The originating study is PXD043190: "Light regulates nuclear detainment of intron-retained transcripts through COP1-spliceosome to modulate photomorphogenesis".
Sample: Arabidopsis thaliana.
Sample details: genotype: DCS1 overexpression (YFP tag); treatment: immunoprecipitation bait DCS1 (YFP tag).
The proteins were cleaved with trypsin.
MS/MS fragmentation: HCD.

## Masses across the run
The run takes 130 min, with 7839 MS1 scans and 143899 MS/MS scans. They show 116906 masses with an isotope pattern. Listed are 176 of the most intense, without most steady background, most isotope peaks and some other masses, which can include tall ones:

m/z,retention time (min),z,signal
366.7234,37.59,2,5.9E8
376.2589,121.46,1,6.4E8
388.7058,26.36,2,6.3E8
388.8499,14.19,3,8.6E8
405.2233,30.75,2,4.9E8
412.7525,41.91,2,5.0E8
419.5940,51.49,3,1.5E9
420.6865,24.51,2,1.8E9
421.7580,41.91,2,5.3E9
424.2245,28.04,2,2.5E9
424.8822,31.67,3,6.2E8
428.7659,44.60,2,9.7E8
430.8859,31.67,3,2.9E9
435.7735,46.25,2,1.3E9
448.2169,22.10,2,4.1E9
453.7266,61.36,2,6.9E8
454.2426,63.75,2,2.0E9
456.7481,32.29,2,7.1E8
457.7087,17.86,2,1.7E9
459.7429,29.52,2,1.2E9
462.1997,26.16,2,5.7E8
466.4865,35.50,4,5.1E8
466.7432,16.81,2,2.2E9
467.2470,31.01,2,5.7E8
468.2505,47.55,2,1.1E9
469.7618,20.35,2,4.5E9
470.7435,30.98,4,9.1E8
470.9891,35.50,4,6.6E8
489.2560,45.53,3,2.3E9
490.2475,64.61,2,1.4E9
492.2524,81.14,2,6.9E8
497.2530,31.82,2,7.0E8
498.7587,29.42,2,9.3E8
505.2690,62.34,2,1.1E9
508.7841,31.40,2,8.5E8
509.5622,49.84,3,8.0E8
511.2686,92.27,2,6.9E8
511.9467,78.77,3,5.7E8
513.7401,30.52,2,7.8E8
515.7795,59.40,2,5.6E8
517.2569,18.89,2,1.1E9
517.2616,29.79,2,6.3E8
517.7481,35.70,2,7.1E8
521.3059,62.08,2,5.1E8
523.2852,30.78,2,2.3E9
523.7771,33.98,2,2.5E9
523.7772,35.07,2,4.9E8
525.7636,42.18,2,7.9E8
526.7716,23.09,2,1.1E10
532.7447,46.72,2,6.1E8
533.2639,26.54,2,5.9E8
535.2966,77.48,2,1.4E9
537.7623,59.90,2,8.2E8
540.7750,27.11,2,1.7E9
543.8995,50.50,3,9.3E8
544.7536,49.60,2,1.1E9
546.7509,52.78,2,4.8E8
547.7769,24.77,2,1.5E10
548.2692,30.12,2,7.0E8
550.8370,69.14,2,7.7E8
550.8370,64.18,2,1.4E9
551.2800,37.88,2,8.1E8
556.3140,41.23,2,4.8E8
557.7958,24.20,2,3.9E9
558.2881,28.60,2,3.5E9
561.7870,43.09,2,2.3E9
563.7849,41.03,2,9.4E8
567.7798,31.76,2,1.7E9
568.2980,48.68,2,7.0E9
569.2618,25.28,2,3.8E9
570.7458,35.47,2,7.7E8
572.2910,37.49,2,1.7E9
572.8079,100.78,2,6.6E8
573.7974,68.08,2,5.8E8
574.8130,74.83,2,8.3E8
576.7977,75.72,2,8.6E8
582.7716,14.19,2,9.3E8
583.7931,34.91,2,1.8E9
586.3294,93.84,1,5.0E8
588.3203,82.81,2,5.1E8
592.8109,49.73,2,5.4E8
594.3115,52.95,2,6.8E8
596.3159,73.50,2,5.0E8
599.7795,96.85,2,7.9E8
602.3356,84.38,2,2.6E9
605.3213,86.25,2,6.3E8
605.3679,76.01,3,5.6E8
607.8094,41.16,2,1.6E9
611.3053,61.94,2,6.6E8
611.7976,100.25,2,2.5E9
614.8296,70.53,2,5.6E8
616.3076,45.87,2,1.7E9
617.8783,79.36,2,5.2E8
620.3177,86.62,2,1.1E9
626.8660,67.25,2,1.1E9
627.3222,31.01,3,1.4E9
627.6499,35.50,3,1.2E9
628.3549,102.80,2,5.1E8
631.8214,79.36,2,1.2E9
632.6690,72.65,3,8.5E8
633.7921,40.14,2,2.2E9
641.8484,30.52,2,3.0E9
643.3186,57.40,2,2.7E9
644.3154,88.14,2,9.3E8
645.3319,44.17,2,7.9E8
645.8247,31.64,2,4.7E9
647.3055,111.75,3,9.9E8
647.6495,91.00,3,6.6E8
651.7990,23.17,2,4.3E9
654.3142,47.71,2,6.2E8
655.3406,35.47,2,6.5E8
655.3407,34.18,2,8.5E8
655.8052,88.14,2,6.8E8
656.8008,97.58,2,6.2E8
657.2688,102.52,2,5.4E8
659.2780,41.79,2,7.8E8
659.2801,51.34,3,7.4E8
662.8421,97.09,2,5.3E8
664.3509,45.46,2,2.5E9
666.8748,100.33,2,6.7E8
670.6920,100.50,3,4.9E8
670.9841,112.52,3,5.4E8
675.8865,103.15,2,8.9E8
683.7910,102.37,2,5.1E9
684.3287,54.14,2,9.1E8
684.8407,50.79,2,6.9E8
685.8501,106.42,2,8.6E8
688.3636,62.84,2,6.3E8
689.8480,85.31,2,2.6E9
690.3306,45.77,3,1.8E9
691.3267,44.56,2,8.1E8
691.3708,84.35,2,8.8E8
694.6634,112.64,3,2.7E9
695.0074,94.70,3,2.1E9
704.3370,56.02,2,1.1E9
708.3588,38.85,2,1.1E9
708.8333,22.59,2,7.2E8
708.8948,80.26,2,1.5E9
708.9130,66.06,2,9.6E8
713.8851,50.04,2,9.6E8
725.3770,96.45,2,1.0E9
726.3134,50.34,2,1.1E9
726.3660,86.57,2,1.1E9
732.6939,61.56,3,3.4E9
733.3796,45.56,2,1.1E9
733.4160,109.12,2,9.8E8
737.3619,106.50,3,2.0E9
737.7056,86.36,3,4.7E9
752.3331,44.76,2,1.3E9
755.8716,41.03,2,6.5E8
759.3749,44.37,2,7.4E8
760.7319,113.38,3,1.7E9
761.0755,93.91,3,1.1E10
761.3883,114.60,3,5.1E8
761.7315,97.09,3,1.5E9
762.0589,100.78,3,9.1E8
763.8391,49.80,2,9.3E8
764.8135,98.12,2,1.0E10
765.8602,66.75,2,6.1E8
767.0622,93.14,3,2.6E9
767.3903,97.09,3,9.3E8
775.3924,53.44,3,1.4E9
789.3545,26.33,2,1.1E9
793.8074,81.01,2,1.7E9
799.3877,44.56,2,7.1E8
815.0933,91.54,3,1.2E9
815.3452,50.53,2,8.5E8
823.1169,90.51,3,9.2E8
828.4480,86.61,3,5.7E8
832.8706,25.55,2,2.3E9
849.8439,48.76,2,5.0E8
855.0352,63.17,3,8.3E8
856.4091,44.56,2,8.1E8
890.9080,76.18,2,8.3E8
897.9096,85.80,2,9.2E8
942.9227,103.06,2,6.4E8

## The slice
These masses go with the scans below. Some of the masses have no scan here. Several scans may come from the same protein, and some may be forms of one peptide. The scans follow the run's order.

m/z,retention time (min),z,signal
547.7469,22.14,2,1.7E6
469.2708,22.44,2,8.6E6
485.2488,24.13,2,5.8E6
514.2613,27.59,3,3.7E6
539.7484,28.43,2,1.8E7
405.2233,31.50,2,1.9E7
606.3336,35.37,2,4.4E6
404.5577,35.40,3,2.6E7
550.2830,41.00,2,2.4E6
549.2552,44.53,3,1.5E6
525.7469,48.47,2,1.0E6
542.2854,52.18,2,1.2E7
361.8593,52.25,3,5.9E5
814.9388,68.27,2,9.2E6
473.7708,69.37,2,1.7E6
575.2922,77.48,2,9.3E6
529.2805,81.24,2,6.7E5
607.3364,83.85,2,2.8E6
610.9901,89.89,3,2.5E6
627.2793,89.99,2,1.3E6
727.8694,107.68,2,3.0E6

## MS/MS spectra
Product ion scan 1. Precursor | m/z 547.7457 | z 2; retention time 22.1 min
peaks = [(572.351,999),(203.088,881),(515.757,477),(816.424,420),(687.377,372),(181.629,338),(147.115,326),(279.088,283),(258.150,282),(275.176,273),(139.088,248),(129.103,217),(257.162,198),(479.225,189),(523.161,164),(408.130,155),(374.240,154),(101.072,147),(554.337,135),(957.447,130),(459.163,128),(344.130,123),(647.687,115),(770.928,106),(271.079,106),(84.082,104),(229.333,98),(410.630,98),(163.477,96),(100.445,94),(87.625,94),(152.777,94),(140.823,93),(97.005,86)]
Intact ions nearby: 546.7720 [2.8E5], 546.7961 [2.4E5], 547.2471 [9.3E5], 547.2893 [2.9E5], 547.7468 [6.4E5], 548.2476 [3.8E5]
Call: M(ox)MEDPTVQK - leaning, 75% or MM(ox)EDPTVQK - doubtful, 25%
Protein: Protein TIC 40, chloroplastic (TIC40, Q9FMD5)
Peak identities (top candidate):
mz,ion
147.115,y1 +K
275.176,y2 +Q
572.351,y5 +PTV
687.377,y6 +D
816.424,y7 +E
279.088,b2 +M(ox)M
408.130,b3 +E
523.161,b4 +D
129.103,y1-18
257.162,y2-18
258.150,y2-17
554.337,y5-18
459.163,b4-64
515.757,parent-64^2+
84.082,immonium K-17
101.072,immonium Q

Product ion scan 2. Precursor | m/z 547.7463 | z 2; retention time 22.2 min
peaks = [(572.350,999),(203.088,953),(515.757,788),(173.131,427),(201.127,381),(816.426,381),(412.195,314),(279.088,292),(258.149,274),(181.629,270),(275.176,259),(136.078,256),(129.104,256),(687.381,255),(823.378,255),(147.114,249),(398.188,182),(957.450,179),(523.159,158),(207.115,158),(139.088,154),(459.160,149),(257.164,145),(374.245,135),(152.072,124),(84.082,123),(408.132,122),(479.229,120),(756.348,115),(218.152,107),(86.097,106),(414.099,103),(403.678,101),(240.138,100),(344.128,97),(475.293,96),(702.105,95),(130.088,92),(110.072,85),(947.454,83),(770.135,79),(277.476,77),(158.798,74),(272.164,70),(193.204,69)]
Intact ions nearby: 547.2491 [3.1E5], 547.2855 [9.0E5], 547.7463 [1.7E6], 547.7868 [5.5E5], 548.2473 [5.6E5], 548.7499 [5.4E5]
Call: M(ox)MEDPTVQK - fairly confident, 90% or MM(ox)EDPTVQK - doubtful, 5%
Protein: Protein TIC 40, chloroplastic (TIC40, Q9FMD5)
Peak identities (top candidate):
mz,ion
147.114,y1 +K
275.176,y2 +Q
374.245,y3 +V
475.293,y4 +T
572.350,y5 +P
687.381,y6 +D
816.426,y7 +E
947.454,y8 +M
279.088,b2 +M(ox)M
408.132,b3 +E
523.159,b4 +D
129.104,y1-18
130.088,y1-17
257.164,y2-18
258.149,y2-17
459.160,b4-64
515.757,parent-64^2+
84.082,immonium K-17

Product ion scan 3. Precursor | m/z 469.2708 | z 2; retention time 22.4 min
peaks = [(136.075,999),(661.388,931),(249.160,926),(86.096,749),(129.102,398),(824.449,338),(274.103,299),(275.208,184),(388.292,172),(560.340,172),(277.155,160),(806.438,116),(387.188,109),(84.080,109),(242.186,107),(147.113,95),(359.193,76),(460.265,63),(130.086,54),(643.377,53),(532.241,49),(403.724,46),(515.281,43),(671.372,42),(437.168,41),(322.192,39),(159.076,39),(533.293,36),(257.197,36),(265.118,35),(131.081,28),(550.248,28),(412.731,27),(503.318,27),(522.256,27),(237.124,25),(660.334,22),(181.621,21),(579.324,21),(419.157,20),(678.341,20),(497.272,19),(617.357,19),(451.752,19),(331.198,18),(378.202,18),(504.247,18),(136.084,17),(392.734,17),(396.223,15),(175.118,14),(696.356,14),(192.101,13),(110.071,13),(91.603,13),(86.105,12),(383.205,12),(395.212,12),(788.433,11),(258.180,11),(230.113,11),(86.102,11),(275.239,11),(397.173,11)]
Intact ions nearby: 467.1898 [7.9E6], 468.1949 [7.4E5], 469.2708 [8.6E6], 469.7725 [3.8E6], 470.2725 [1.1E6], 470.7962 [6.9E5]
Call: LYTGDLKK - confident, 99%
Protein: Allene oxide cyclase 2, chloroplastic (AOC2, Q9LS02) (or a close relative)
Peak identities:
mz,ion
147.113,y1 +K
275.208,y2 +K
388.292,y3 +L
503.318,y4 +D
560.340,y5 +G
661.388,y6 +T
331.198,y6^2+
824.449,y7 +Y
412.731,y7^2+
277.155,b2 +LY
378.202,b3 +T
550.248,b5 +GD
396.223,b7^2+ +LK
129.102,y1-18
130.086,y1-17
257.197,y2-18
258.180,y2-17
643.377,y6-18
322.192,y6-18^2+
806.438,y7-18
403.724,y7-18^2+
532.241,b5-18
249.160,a2
522.256,a5
460.265,parent-18^2+
131.081,internal-TG-28
159.076,internal-TG
237.124,internal-YT-28
242.186,internal-LK
265.118,internal-YT
274.103,internal-TGD
387.188,internal-TGDL
437.168,internal-YTGD
84.080,immonium K-17
86.096,immonium L/I
136.075,immonium Y

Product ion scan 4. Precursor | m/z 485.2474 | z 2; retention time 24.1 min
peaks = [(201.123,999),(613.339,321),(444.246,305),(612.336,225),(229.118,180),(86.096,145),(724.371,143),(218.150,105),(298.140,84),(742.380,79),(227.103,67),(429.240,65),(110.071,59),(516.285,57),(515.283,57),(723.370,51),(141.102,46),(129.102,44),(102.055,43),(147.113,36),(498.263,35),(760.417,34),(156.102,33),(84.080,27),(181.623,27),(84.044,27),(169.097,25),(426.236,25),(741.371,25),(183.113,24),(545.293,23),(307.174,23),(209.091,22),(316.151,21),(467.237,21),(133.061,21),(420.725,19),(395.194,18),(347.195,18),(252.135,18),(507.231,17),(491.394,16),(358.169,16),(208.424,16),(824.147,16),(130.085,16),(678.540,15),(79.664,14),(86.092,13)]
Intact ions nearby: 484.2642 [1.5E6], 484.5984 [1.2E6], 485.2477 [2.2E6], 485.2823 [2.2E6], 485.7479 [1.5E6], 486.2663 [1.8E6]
Call: DIEPAPEAK - confident, 99%
Protein: Allene oxide cyclase 2, chloroplastic (AOC2, Q9LS02)
Peak identities:
mz,ion
147.113,y1 +K
218.150,y2 +A
347.195,y3 +E
444.246,y4 +P
515.283,y5 +A
612.336,y6 +P
741.371,y7 +E
229.118,b2 +DI
129.102,y1-18
130.085,y1-17
426.236,y4-18
723.370,y7-18
201.123,a2
141.102,internal-PA-28
169.097,internal-PA
209.091,internal-EP-18
227.103,internal-EP
298.140,internal-EPA
395.194,internal-EPAP
84.044,immonium E-18
84.080,immonium K-17
86.096,immonium L/I
102.055,immonium E

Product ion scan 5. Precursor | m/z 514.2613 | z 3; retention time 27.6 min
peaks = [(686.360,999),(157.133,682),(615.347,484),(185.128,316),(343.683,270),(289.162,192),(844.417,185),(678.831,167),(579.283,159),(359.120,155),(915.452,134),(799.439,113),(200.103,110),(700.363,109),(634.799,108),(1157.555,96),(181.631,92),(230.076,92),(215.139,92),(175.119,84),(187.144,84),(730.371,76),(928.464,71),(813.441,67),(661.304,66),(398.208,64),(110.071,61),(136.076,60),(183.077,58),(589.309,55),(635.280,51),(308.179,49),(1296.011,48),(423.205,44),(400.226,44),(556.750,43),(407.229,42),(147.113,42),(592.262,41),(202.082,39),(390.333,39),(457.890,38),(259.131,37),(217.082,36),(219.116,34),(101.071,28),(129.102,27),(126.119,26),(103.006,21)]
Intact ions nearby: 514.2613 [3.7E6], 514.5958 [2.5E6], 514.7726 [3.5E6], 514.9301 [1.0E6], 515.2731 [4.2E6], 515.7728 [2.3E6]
Call: ALAQNDEIPGKDNR - confident, 99%
Protein: Probable mitochondrial adenine nucleotide transporter BTL2 (At1g78180, Q9C9R4)
Peak identities:
mz,ion
175.119,y1 +R
289.162,y2 +N
589.309,y5 +GKD
686.360,y6 +P
343.683,y6^2+
799.439,y7 +I
400.226,y7^2+
1157.555,y10 +NDE
579.283,y10^2+
678.831,y12^2+ +AQ
185.128,b2 +AL
634.799,y11-17^2+
157.133,a2
200.103,internal-AQ
202.082,internal-ND-28
230.076,internal-ND
359.120,internal-NDE
101.071,immonium Q

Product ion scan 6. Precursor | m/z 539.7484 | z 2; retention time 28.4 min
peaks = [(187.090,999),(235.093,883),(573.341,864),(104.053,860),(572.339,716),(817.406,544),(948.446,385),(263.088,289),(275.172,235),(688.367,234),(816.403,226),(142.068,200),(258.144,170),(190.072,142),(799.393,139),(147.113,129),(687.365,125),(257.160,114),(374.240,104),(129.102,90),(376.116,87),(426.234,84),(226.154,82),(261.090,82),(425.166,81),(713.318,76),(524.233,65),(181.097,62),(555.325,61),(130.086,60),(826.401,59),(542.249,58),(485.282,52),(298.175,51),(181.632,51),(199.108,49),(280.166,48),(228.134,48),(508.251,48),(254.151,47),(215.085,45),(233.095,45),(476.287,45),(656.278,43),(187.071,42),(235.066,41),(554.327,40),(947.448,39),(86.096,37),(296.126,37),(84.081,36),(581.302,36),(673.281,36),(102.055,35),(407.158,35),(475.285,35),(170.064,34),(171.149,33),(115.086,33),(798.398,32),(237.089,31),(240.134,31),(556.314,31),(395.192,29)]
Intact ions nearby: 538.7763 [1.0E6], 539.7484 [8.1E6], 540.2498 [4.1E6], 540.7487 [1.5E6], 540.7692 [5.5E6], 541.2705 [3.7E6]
Relative to scan 2, the neutral mass is about 16.00 Da lighter. Recurring here: scan 2's y1, y2, y3, y4, y5, y6 and y8. Moved by the same mass: that scan's b2 to 263.088.
Call: MMEDPTVQK - confident, 99%
Protein: Protein TIC 40, chloroplastic (TIC40, Q9FMD5)
Peak identities:
mz,ion
147.113,y1 +K
275.172,y2 +Q
374.240,y3 +V
475.285,y4 +T
572.339,y5 +P
687.365,y6 +D
816.403,y7 +E
947.448,y8 +M
263.088,b2 +MM
129.102,y1-18
130.086,y1-17
257.160,y2-18
258.144,y2-17
554.327,y5-18
798.398,y7-18
235.093,a2
181.097,internal-PT-18
199.108,internal-PT
228.134,internal-VQ
233.095,internal-ME-28
261.090,internal-ME
280.166,internal-PTV-18
298.175,internal-PTV
376.116,internal-MED
426.234,internal-PTVQ
84.081,immonium K-17
102.055,immonium E
104.053,immonium M

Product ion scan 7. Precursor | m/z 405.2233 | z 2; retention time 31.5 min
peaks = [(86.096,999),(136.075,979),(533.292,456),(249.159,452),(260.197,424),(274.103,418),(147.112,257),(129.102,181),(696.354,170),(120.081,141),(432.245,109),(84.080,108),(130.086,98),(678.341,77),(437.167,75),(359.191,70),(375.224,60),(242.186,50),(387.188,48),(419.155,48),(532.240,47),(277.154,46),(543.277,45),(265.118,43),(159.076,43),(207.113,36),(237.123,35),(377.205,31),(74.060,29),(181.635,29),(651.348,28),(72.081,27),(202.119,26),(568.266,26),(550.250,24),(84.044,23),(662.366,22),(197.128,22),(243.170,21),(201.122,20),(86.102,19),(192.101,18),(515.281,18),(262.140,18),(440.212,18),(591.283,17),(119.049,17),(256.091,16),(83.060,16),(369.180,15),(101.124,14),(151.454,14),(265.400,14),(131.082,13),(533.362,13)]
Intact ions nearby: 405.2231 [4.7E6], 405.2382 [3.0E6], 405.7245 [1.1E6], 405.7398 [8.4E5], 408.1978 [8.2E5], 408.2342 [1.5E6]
Relative to scan 3, the neutral mass is about 128.10 Da lighter. The peaks in common include scan 3's b2, b5 and y1. Moved by the same mass: that scan's y3 to 260.197 (y2 here), y4 to 375.224 (y3 here), y5 to 432.245 (y4 here), y6 to 533.292 (y5 here), y7 to 696.354 (y6 here).
Call: LYTGDLK - confident, 99%
Protein: Allene oxide cyclase 2, chloroplastic (AOC2, Q9LS02) (or a close relative)
Peak identities:
mz,ion
147.112,y1 +K
260.197,y2 +L
375.224,y3 +D
432.245,y4 +G
533.292,y5 +T
696.354,y6 +Y
277.154,b2 +LY
550.250,b5 +TGD
129.102,y1-18
130.086,y1-17
242.186,y2-18
243.170,y2-17
515.281,y5-18
678.341,y6-18
532.240,b5-18
249.159,a2
131.082,internal-TG-28
159.076,internal-TG
237.123,internal-YT-28
256.091,internal-TGD-18
265.118,internal-YT
274.103,internal-TGD
387.188,internal-TGDL
437.167,internal-YTGD
74.060,immonium T
84.080,immonium K-17
86.096,immonium L/I
136.075,immonium Y

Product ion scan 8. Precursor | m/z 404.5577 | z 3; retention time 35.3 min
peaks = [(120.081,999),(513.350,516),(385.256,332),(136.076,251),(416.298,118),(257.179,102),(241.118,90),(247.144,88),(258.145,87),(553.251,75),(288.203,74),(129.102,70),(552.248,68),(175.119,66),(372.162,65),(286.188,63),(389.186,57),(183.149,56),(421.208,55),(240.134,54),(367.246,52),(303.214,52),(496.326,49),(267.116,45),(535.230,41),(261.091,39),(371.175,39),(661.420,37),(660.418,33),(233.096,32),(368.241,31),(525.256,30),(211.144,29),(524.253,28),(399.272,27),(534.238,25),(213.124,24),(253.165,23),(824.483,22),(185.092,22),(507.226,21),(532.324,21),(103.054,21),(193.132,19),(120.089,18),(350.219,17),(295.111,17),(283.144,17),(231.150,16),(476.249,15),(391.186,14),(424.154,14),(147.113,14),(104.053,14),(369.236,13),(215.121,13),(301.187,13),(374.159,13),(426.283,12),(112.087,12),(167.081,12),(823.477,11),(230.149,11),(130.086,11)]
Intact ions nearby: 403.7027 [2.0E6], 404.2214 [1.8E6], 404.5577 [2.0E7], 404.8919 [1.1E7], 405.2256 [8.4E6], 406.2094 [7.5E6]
Call: KEMYFPIRK - confident, 99%
Protein: Large ribosomal subunit protein uL29z (RPL35A, Q9SF53) (or a close relative)
Peak identities:
mz,ion
147.113,y1 +K
303.214,y2 +R
416.298,y3 +I
513.350,y4 +P
257.179,y4^2+
660.418,y5 +F
823.477,y6 +Y
258.145,b2 +KE
389.186,b3 +M
552.248,b4 +Y
129.102,y1-18
130.086,y1-17
286.188,y2-17
399.272,y3-17
496.326,y4-17
240.134,b2-18
241.118,b2-17
371.175,b3-18
372.162,b3-17
534.238,b4-18
230.149,a2
524.253,a4
183.149,internal-PI-28
211.144,internal-PI
233.096,internal-EM-28
261.091,internal-EM
267.116,internal-MY-28
295.111,internal-MY
367.246,internal-PIR
424.154,internal-EMY
104.053,immonium M
112.087,immonium R-17
120.081,immonium F
136.076,immonium Y

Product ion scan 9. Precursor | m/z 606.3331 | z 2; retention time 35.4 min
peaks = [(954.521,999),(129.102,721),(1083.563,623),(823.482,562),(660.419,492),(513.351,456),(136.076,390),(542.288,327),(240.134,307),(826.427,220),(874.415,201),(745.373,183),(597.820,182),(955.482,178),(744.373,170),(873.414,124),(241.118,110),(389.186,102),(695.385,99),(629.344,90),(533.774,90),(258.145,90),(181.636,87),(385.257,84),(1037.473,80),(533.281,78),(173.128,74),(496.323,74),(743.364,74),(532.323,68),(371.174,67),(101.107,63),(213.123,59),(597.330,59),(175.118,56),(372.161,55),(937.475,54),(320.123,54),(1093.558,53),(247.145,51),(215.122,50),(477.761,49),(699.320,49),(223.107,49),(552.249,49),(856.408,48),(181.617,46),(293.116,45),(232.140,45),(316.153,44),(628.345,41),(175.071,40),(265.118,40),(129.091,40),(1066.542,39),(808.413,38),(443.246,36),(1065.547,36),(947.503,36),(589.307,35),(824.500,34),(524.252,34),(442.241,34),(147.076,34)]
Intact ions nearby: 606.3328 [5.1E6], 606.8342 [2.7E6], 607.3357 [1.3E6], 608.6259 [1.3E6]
The same neutral mass as scan 8, in a different charge state and at about the same time. Recurring here: scan 8's b2, b3, b4, y4, y5 and y6.
Call: KEMYFPIRK - confident, 99%
Protein: Large ribosomal subunit protein uL29z (RPL35A, Q9SF53) (or a close relative)
Peak identities:
mz,ion
513.351,y4
660.419,y5 +F
823.482,y6 +Y
954.521,y7 +M
477.761,y7^2+
1083.563,y8 +E
542.288,y8^2+
258.145,b2 +KE
389.186,b3 +M
552.249,b4 +Y
699.320,b5 +F
1065.547,b8 +PIR
533.281,b8^2+
129.102,y1-18
496.323,y4-17
1066.542,y8-17
533.774,y8-17^2+
240.134,b2-18
241.118,b2-17
371.174,b3-18
372.161,b3-17
101.107,a1
524.252,a4
597.330,parent-18^2+
597.820,parent-17^2+
136.076,immonium Y

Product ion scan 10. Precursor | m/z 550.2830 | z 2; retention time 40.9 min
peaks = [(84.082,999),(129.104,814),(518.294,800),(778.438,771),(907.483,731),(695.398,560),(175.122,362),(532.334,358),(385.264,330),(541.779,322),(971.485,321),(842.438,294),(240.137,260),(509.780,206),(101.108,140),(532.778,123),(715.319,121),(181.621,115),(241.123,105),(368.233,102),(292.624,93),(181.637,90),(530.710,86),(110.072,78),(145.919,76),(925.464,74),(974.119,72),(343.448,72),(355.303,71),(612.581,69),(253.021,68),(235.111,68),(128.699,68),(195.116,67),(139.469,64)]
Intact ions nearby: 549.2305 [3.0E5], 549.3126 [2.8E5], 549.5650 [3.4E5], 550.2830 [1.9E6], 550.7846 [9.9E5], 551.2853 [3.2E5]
Call: KEM(ox)YFPIR - confident, 99%
Protein: Large ribosomal subunit protein uL29z (RPL35A, Q9SF53) (or a close relative)
Peak identities:
mz,ion
175.122,y1 +R
385.264,y3 +PI
532.334,y4 +F
695.398,y5 +Y
842.438,y6 +M(ox)
971.485,y7 +E
715.319,b5
925.464,b7 +PI
368.233,y3-17
778.438,y6-64
907.483,y7-64
240.137,b2-18
241.123,b2-17
101.108,a1
518.294,parent-64^2+
541.779,parent-17^2+
84.082,immonium K-17

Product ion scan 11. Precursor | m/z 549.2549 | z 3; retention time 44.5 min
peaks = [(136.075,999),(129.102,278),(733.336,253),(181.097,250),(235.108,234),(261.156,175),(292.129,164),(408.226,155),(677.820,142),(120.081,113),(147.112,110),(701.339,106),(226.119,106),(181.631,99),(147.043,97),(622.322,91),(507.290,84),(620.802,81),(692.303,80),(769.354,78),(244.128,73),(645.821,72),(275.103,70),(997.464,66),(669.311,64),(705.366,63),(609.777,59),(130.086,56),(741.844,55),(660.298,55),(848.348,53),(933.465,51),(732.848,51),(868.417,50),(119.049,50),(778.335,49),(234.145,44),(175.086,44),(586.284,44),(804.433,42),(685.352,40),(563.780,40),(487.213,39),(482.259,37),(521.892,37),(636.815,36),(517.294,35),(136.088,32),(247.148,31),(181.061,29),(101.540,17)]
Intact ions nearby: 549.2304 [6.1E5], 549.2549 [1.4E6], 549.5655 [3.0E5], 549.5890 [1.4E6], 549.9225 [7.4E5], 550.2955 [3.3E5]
Call: YQNDKEVM(ox)DVFNK - confident, 99%
Protein: Protein TIC 40, chloroplastic (TIC40, Q9FMD5)
Peak identities:
mz,ion
147.112,y1 +K
261.156,y2 +N
408.226,y3 +F
507.290,y4 +V
622.322,y5 +D
769.354,y6 +M(ox)
868.417,y7 +V
997.464,y8 +E
620.802,y10^2+ +DK
677.820,y11^2+ +N
741.844,y12^2+ +Q
292.129,b2 +YQ
778.335,b6
129.102,y1-18
130.086,y1-17
244.128,y2-17
933.465,y8-64
645.821,y11-64^2+
669.311,y11-17^2+
732.848,y12-18^2+
733.336,y12-17^2+
275.103,b2-17
487.213,internal-NDKE
120.081,immonium F
136.075,immonium Y

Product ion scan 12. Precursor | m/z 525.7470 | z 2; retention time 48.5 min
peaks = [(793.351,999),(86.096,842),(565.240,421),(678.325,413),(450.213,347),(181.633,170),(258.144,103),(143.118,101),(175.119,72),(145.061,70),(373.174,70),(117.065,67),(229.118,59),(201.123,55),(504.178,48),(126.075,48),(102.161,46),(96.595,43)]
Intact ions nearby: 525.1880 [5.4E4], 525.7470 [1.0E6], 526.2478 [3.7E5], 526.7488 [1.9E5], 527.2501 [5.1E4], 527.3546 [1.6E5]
Call: SGIDLDSGMR - confident, 99%
Protein: COP9 signalosome complex subunit 4 (CSN4, Q8L5U0)
Peak identities:
mz,ion
175.119,y1 +R
450.213,y4 +SGM
565.240,y5 +D
678.325,y6 +L
793.351,y7 +D
145.061,b2 +SG
258.144,b3 +I
373.174,b4 +D
117.065,a2
201.123,internal-ID-28
229.118,internal-ID
86.096,immonium L/I

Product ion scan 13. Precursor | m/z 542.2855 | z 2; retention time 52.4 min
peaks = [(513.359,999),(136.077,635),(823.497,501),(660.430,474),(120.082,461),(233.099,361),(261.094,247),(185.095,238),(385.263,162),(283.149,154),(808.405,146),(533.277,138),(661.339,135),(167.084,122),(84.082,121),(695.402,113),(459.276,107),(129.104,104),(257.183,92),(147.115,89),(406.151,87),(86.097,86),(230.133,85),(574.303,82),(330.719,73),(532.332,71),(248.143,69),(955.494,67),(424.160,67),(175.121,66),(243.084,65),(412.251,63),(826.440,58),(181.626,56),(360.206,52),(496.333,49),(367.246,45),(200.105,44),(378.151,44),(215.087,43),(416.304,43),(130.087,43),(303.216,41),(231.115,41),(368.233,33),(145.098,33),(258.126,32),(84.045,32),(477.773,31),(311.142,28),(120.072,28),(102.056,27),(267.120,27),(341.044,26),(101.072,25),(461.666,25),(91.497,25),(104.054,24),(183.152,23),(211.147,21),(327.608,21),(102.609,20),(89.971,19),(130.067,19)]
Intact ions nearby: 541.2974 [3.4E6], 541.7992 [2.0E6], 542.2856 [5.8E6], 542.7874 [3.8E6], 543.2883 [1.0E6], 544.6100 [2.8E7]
Compared with scan 8, the neutral mass is about 128.09 Da lighter. Shared peaks include that scan's y1, y2, y3, y4, y4^2+, y5 and y6. Shifted by that mass: that scan's b3 to 261.094 (b2 here), b4 to 424.160 (b3 here).
Call: EMYFPIRK - confident, 99%
Protein: Large ribosomal subunit protein uL29z (RPL35A, Q9SF53) (or a close relative)
Peak identities:
mz,ion
147.115,y1 +K
303.216,y2 +R
416.304,y3 +I
513.359,y4 +P
257.183,y4^2+
660.430,y5 +F
330.719,y5^2+
823.497,y6 +Y
412.251,y6^2+
477.773,y7^2+ +M
261.094,b2 +EM
424.160,b3 +Y
129.104,y1-18
130.087,y1-17
496.333,y4-17
243.084,b2-18
406.151,b3-18
102.056,a1
233.099,a2
183.152,internal-PI-28
211.147,internal-PI
283.149,internal-YF-28
311.142,internal-YF
84.045,immonium E-18
84.082,immonium K-17
86.097,immonium L/I
104.054,immonium M
120.082,immonium F
136.077,immonium Y

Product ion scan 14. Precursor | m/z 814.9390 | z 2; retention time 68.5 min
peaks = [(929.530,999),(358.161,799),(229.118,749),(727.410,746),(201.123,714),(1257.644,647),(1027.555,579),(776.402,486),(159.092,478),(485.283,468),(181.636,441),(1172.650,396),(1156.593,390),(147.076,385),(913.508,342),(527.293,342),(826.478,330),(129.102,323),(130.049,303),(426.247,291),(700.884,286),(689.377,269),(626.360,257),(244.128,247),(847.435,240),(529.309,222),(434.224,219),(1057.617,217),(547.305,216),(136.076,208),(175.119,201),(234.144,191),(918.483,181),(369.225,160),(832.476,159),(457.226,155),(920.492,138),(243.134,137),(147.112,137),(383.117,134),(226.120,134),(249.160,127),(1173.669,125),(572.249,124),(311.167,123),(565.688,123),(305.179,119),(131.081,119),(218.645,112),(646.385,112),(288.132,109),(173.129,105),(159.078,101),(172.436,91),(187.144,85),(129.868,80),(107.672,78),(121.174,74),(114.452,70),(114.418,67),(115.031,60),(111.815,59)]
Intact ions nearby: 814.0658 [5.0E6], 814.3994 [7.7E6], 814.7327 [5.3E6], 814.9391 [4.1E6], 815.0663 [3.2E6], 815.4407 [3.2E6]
Call: DIEVDKPSVVLEASK - confident, 99%
Protein: Protein TIC 40, chloroplastic (TIC40, Q9FMD5)
Peak identities:
mz,ion
147.112,y1 +K
234.144,y2 +S
305.179,y3 +A
434.224,y4 +E
547.305,y5 +L
832.476,y8 +SVV
929.530,y9 +P
1057.617,y10 +K
529.309,y10^2+
1172.650,y11 +D
700.884,y13^2+ +EV
229.118,b2 +DI
358.161,b3 +E
457.226,b4 +V
572.249,b5 +D
129.102,y1-18
201.123,a2

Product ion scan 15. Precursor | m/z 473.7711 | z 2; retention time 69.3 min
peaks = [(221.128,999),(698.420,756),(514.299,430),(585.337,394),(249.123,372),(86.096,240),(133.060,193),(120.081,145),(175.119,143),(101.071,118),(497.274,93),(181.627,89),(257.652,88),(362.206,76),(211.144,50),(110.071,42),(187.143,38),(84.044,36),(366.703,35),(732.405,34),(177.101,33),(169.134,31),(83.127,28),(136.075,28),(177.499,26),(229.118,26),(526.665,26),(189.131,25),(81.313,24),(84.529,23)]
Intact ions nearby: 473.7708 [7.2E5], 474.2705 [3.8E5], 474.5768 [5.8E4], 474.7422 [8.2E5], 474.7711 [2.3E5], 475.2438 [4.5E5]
Call: TFLAPLER - confident, 98%
Protein: Probable mitochondrial adenine nucleotide transporter BTL2 (At1g78180, Q9C9R4)
Peak identities:
mz,ion
175.119,y1 +R
514.299,y4 +PLE
257.652,y4^2+
585.337,y5 +A
698.420,y6 +L
249.123,b2 +TF
362.206,b3 +L
497.274,y4-17
221.128,a2
211.144,internal-PL
84.044,immonium E-18
86.096,immonium L/I
120.081,immonium F

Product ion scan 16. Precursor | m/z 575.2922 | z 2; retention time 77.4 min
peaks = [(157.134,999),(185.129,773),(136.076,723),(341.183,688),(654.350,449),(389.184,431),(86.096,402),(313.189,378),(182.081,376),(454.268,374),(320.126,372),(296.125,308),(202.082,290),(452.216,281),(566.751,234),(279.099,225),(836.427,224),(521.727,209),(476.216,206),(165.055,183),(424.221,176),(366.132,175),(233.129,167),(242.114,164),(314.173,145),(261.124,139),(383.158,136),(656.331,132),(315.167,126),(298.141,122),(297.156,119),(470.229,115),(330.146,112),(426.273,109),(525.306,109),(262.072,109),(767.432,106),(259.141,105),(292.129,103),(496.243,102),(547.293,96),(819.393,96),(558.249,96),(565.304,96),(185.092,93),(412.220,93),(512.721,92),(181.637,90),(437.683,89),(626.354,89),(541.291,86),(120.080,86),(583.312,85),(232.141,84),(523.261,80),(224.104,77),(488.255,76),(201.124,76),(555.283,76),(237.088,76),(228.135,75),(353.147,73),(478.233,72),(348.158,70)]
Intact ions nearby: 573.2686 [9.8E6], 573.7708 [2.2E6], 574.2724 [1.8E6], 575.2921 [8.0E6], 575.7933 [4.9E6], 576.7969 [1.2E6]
Call: ALEPSGVISNY - confident, 99%
Protein: Allene oxide cyclase 2, chloroplastic (AOC2, Q9LS02)
Peak identities:
mz,ion
182.081,y1 +Y
296.125,y2 +N
383.158,y3 +S
496.243,y4 +I
836.427,y8
185.129,b2 +AL
314.173,b3 +E
555.283,b6 +PSG
654.350,b7 +V
767.432,b8 +I
279.099,y2-17
366.132,y3-17
478.233,y4-18
819.393,y8-17
157.134,a2
626.354,a7
185.092,internal-PS
201.124,internal-IS
202.082,internal-SN
224.104,internal-PSG-18
242.114,internal-PSG
297.156,internal-ISN-18
315.167,internal-ISN
341.183,internal-PSGV
454.268,internal-PSGVI
86.096,immonium L/I
136.076,immonium Y

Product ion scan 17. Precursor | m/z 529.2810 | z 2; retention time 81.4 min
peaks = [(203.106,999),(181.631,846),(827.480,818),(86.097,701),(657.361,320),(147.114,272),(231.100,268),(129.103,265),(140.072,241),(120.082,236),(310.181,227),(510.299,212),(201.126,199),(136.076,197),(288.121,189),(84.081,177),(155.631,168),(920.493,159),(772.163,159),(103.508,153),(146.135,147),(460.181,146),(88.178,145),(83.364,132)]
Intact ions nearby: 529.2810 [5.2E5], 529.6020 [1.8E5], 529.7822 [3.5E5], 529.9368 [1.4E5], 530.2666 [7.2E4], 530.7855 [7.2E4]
Call: TEGLFSLYK - confident, 99%
Protein: Probable mitochondrial adenine nucleotide transporter BTL2 (At1g78180, Q9C9R4)
Peak identities:
mz,ion
147.114,y1 +K
310.181,y2 +Y
510.299,y4 +SL
657.361,y5 +F
827.480,y7 +GL
231.100,b2 +TE
288.121,b3 +G
129.103,y1-18
203.106,a2
201.126,internal-SL
84.081,immonium K-17
86.097,immonium L/I
120.082,immonium F
136.076,immonium Y

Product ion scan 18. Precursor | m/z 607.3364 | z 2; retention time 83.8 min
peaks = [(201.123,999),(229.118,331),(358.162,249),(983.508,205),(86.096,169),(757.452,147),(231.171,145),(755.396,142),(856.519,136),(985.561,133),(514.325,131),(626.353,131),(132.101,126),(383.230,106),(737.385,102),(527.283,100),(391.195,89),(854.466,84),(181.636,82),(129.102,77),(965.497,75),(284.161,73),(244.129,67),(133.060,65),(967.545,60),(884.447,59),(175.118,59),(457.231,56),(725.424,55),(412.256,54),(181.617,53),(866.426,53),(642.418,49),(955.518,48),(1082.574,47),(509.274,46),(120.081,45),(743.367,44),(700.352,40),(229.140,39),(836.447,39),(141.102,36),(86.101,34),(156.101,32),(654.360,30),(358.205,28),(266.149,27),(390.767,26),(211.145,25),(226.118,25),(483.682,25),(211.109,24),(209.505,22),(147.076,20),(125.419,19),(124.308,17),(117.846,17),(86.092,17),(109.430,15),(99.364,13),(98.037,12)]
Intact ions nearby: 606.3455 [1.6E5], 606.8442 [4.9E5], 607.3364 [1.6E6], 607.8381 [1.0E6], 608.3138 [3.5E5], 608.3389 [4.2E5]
Against scan 14, this peptide measures about 415.21 Da lighter. The peaks in common include that scan's b2, b3 and b4. Moved by the same mass: scan 14's y5 to 132.101 (y1 here), y9 to 514.325 (y5 here), y10 to 642.418 (y6 here), y11 to 757.452 (y7 here).
Call: DIEVDKPSVVL - confident, 99%
Protein: Protein TIC 40, chloroplastic (TIC40, Q9FMD5)
Peak identities:
mz,ion
132.101,y1 +L
231.171,y2 +V
514.325,y5 +PSV
642.418,y6 +K
757.452,y7 +D
856.519,y8 +V
985.561,y9 +E
229.118,b2 +DI
358.162,b3 +E
457.231,b4 +V
700.352,b6 +DK
884.447,b8 +PS
983.508,b9 +V
1082.574,b10 +V
967.545,y9-18
211.109,b2-18
866.426,b8-18
965.497,b9-18
201.123,a2
244.129,internal-DK
266.149,internal-PSV-18
284.161,internal-PSV
383.230,internal-PSVV
412.256,internal-KPSV
86.096,immonium L/I

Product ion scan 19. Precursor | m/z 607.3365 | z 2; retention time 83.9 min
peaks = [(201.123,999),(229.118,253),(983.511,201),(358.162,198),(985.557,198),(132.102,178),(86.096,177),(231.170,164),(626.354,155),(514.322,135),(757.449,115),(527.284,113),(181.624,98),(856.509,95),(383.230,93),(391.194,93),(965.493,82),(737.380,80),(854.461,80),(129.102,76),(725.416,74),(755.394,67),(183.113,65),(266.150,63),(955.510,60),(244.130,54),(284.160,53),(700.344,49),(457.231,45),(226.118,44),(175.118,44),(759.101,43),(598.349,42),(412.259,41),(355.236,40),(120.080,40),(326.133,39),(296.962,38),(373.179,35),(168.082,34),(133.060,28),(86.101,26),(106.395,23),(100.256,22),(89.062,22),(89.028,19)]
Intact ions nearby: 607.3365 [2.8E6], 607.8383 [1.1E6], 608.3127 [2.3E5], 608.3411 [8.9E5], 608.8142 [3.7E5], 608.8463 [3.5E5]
Same precursor as scan 18 and at about the same time. Recurring here: scan 18's b6, b9, y1, y2, y5, y7, y8 and y9.
Call: DIEVDKPSVVL - confident, 99%
Protein: Protein TIC 40, chloroplastic (TIC40, Q9FMD5)
Peak identities:
mz,ion
132.102,y1 +L
231.170,y2 +V
514.322,y5 +PSV
757.449,y7 +DK
856.509,y8 +V
985.557,y9 +E
229.118,b2 +DI
358.162,b3 +E
457.231,b4 +V
700.344,b6 +DK
983.511,b9 +PSV
965.493,b9-18
201.123,a2
955.510,a9
244.130,internal-DK
266.150,internal-PSV-18
284.160,internal-PSV
383.230,internal-PSVV
86.096,immonium L/I

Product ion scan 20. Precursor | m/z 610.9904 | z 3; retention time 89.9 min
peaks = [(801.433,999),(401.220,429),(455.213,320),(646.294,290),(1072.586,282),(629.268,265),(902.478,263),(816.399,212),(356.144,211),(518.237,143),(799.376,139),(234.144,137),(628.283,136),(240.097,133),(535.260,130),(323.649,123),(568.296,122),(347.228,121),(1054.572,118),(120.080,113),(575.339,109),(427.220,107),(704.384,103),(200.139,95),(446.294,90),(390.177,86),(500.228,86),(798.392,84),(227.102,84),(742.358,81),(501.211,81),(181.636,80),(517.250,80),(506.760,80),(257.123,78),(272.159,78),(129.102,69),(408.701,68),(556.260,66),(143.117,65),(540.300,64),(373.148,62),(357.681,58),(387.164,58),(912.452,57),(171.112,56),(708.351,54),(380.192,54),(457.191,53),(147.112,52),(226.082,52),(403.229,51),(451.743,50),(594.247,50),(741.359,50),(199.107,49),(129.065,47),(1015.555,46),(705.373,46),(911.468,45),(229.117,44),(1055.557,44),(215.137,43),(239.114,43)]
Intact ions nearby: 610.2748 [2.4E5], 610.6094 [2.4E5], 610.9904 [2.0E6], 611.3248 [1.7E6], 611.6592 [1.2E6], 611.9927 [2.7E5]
Call: QQFNQIGLTPEEVISK - confident, 99%
Protein: Protein TIC 40, chloroplastic (TIC40, Q9FMD5)
Peak identities:
mz,ion
147.112,y1 +K
234.144,y2 +S
347.228,y3 +I
446.294,y4 +V
575.339,y5 +E
704.384,y6 +E
801.433,y7 +P
401.220,y7^2+
902.478,y8 +T
451.743,y8^2+
1015.555,y9 +L
1072.586,y10 +G
257.123,b2 +QQ
518.237,b4 +FN
646.294,b5 +Q
816.399,b7 +IG
129.102,y1-18
215.137,y4-17^2+
1054.572,y10-18
1055.557,y10-17
239.114,b2-18
240.097,b2-17
387.164,b3-17
500.228,b4-18
501.211,b4-17
628.283,b5-18
629.268,b5-17
741.359,b6-18
742.358,b6-17
798.392,b7-18
799.376,b7-17
911.468,b8-18
912.452,b8-17
143.117,internal-IG-28
171.112,internal-IG
199.107,internal-TP
227.102,internal-PE
229.117,internal-EV
272.159,internal-GLT
356.144,internal-PEE
390.177,internal-QFN
455.213,internal-PEEV
457.191,internal-TPEE
568.296,internal-PEEVI
120.080,immonium F

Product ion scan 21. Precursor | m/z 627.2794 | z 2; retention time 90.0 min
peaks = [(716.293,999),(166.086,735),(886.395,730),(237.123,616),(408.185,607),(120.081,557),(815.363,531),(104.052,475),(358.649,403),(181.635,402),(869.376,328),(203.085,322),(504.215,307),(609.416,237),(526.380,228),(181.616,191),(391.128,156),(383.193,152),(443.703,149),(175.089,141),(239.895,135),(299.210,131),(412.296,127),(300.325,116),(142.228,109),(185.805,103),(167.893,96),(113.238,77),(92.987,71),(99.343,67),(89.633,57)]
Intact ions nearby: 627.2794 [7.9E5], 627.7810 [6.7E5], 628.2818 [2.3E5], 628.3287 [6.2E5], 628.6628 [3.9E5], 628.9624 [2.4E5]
Call: IM(ox)ENPDVAMAF - confident, 99%
Protein: Protein TIC 40, chloroplastic (TIC40, Q9FMD5)
Peak identities:
mz,ion
166.086,y1 +F
237.123,y2 +A
504.215,b4
716.293,b6 +PD
815.363,b7 +V
886.395,b8 +A
869.376,b8-17
175.089,internal-AM-28
203.085,internal-AM
383.193,internal-PDVA
391.128,internal-M(ox)EN
104.052,immonium M
120.081,immonium F

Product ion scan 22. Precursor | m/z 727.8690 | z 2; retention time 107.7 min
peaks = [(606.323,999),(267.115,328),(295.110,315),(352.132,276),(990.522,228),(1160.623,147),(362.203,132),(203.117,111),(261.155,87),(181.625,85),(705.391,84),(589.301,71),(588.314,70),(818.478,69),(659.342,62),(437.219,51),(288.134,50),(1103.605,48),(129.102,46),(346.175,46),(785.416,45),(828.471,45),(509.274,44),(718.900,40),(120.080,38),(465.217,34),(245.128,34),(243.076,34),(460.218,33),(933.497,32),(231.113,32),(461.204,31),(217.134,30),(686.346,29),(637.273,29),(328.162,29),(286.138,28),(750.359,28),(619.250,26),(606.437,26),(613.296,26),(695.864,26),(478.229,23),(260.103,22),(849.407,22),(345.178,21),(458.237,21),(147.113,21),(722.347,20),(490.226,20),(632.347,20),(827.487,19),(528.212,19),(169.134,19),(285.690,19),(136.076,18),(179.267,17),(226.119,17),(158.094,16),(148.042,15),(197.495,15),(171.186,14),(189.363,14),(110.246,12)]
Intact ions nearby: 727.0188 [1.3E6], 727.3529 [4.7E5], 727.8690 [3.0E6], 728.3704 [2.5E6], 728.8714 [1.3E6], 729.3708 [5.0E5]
Call: M(ox)FGLGDLVPFTNK - confident, 99%
Protein: Allene oxide cyclase 2, chloroplastic (AOC2, Q9LS02)
Peak identities:
mz,ion
147.113,y1 +K
261.155,y2 +N
362.203,y3 +T
509.274,y4 +F
606.323,y5 +P
705.391,y6 +V
818.478,y7 +L
933.497,y8 +D
990.522,y9 +G
1103.605,y10 +L
1160.623,y11 +G
295.110,b2 +M(ox)F
352.132,b3 +G
465.217,b4 +L
637.273,b6 +GD
750.359,b7 +L
849.407,b8 +V
129.102,y1-18
345.178,y3-17
588.314,y5-18
589.301,y5-17
231.113,b2-64
288.134,b3-64
458.237,b5-64
619.250,b6-18
686.346,b7-64
785.416,b8-64
267.115,a2
437.219,a4
217.134,internal-PF-28
245.128,internal-PF
286.138,internal-LGD
328.162,internal-PFT-18
346.175,internal-PFT
460.218,internal-PFTN
120.080,immonium F

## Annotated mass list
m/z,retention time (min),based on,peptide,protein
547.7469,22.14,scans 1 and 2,M(ox)MEDPTVQK (site uncertain),TIC40
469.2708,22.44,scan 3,LYTGDLKK,AOC2 (or a close relative)
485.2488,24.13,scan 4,DIEPAPEAK,AOC2
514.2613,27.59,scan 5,ALAQNDEIPGKDNR,At1g78180
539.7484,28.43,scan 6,MMEDPTVQK,TIC40
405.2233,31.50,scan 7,LYTGDLK,AOC2 (or a close relative)
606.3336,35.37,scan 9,KEMYFPIRK,RPL35A (or a close relative)
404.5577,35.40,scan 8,KEMYFPIRK,RPL35A (or a close relative)
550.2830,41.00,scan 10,KEM(ox)YFPIR,RPL35A (or a close relative)
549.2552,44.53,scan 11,YQNDKEVM(ox)DVFNK,TIC40
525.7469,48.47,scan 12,SGIDLDSGMR,CSN4
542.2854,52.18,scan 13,EMYFPIRK,RPL35A (or a close relative)
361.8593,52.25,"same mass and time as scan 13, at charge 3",EMYFPIRK,RPL35A (or a close relative)
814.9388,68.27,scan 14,DIEVDKPSVVLEASK,TIC40
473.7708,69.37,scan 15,TFLAPLER,At1g78180
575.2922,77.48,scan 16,ALEPSGVISNY,AOC2
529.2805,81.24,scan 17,TEGLFSLYK,At1g78180
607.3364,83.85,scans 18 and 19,DIEVDKPSVVL,TIC40
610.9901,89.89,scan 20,QQFNQIGLTPEEVISK,TIC40
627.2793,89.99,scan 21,IM(ox)ENPDVAMAF,TIC40
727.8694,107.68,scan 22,M(ox)FGLGDLVPFTNK,AOC2

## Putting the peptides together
- Scans 1, 2, 6, 11, 14, 18, 19, 20 and 21: 6 peptides of Protein TIC 40, chloroplastic (TIC40, Q9FMD5). These scans cover residues 211-225, 307-315, 377-403 and 425-437 of its 447 residues.
- Scans 3, 4, 7, 16 and 22: 5 peptides of Allene oxide cyclase 2, chloroplastic (AOC2, Q9LS02). These scans cover residues 107-127 and 232-251 of its 253 residues. 2 of the peptides could also come from a close relative.
- Scans 5, 15 and 17: 3 peptides of Probable mitochondrial adenine nucleotide transporter BTL2 (At1g78180, Q9C9R4). These scans cover residues 95-108, 140-147 and 266-274 of its 418 residues.
- Scans 8, 9, 10 and 13: 3 peptides of Large ribosomal subunit protein uL29z (RPL35A, Q9SF53). These scans cover residues 110-118 of its 123 residues. Each could also come from a close relative.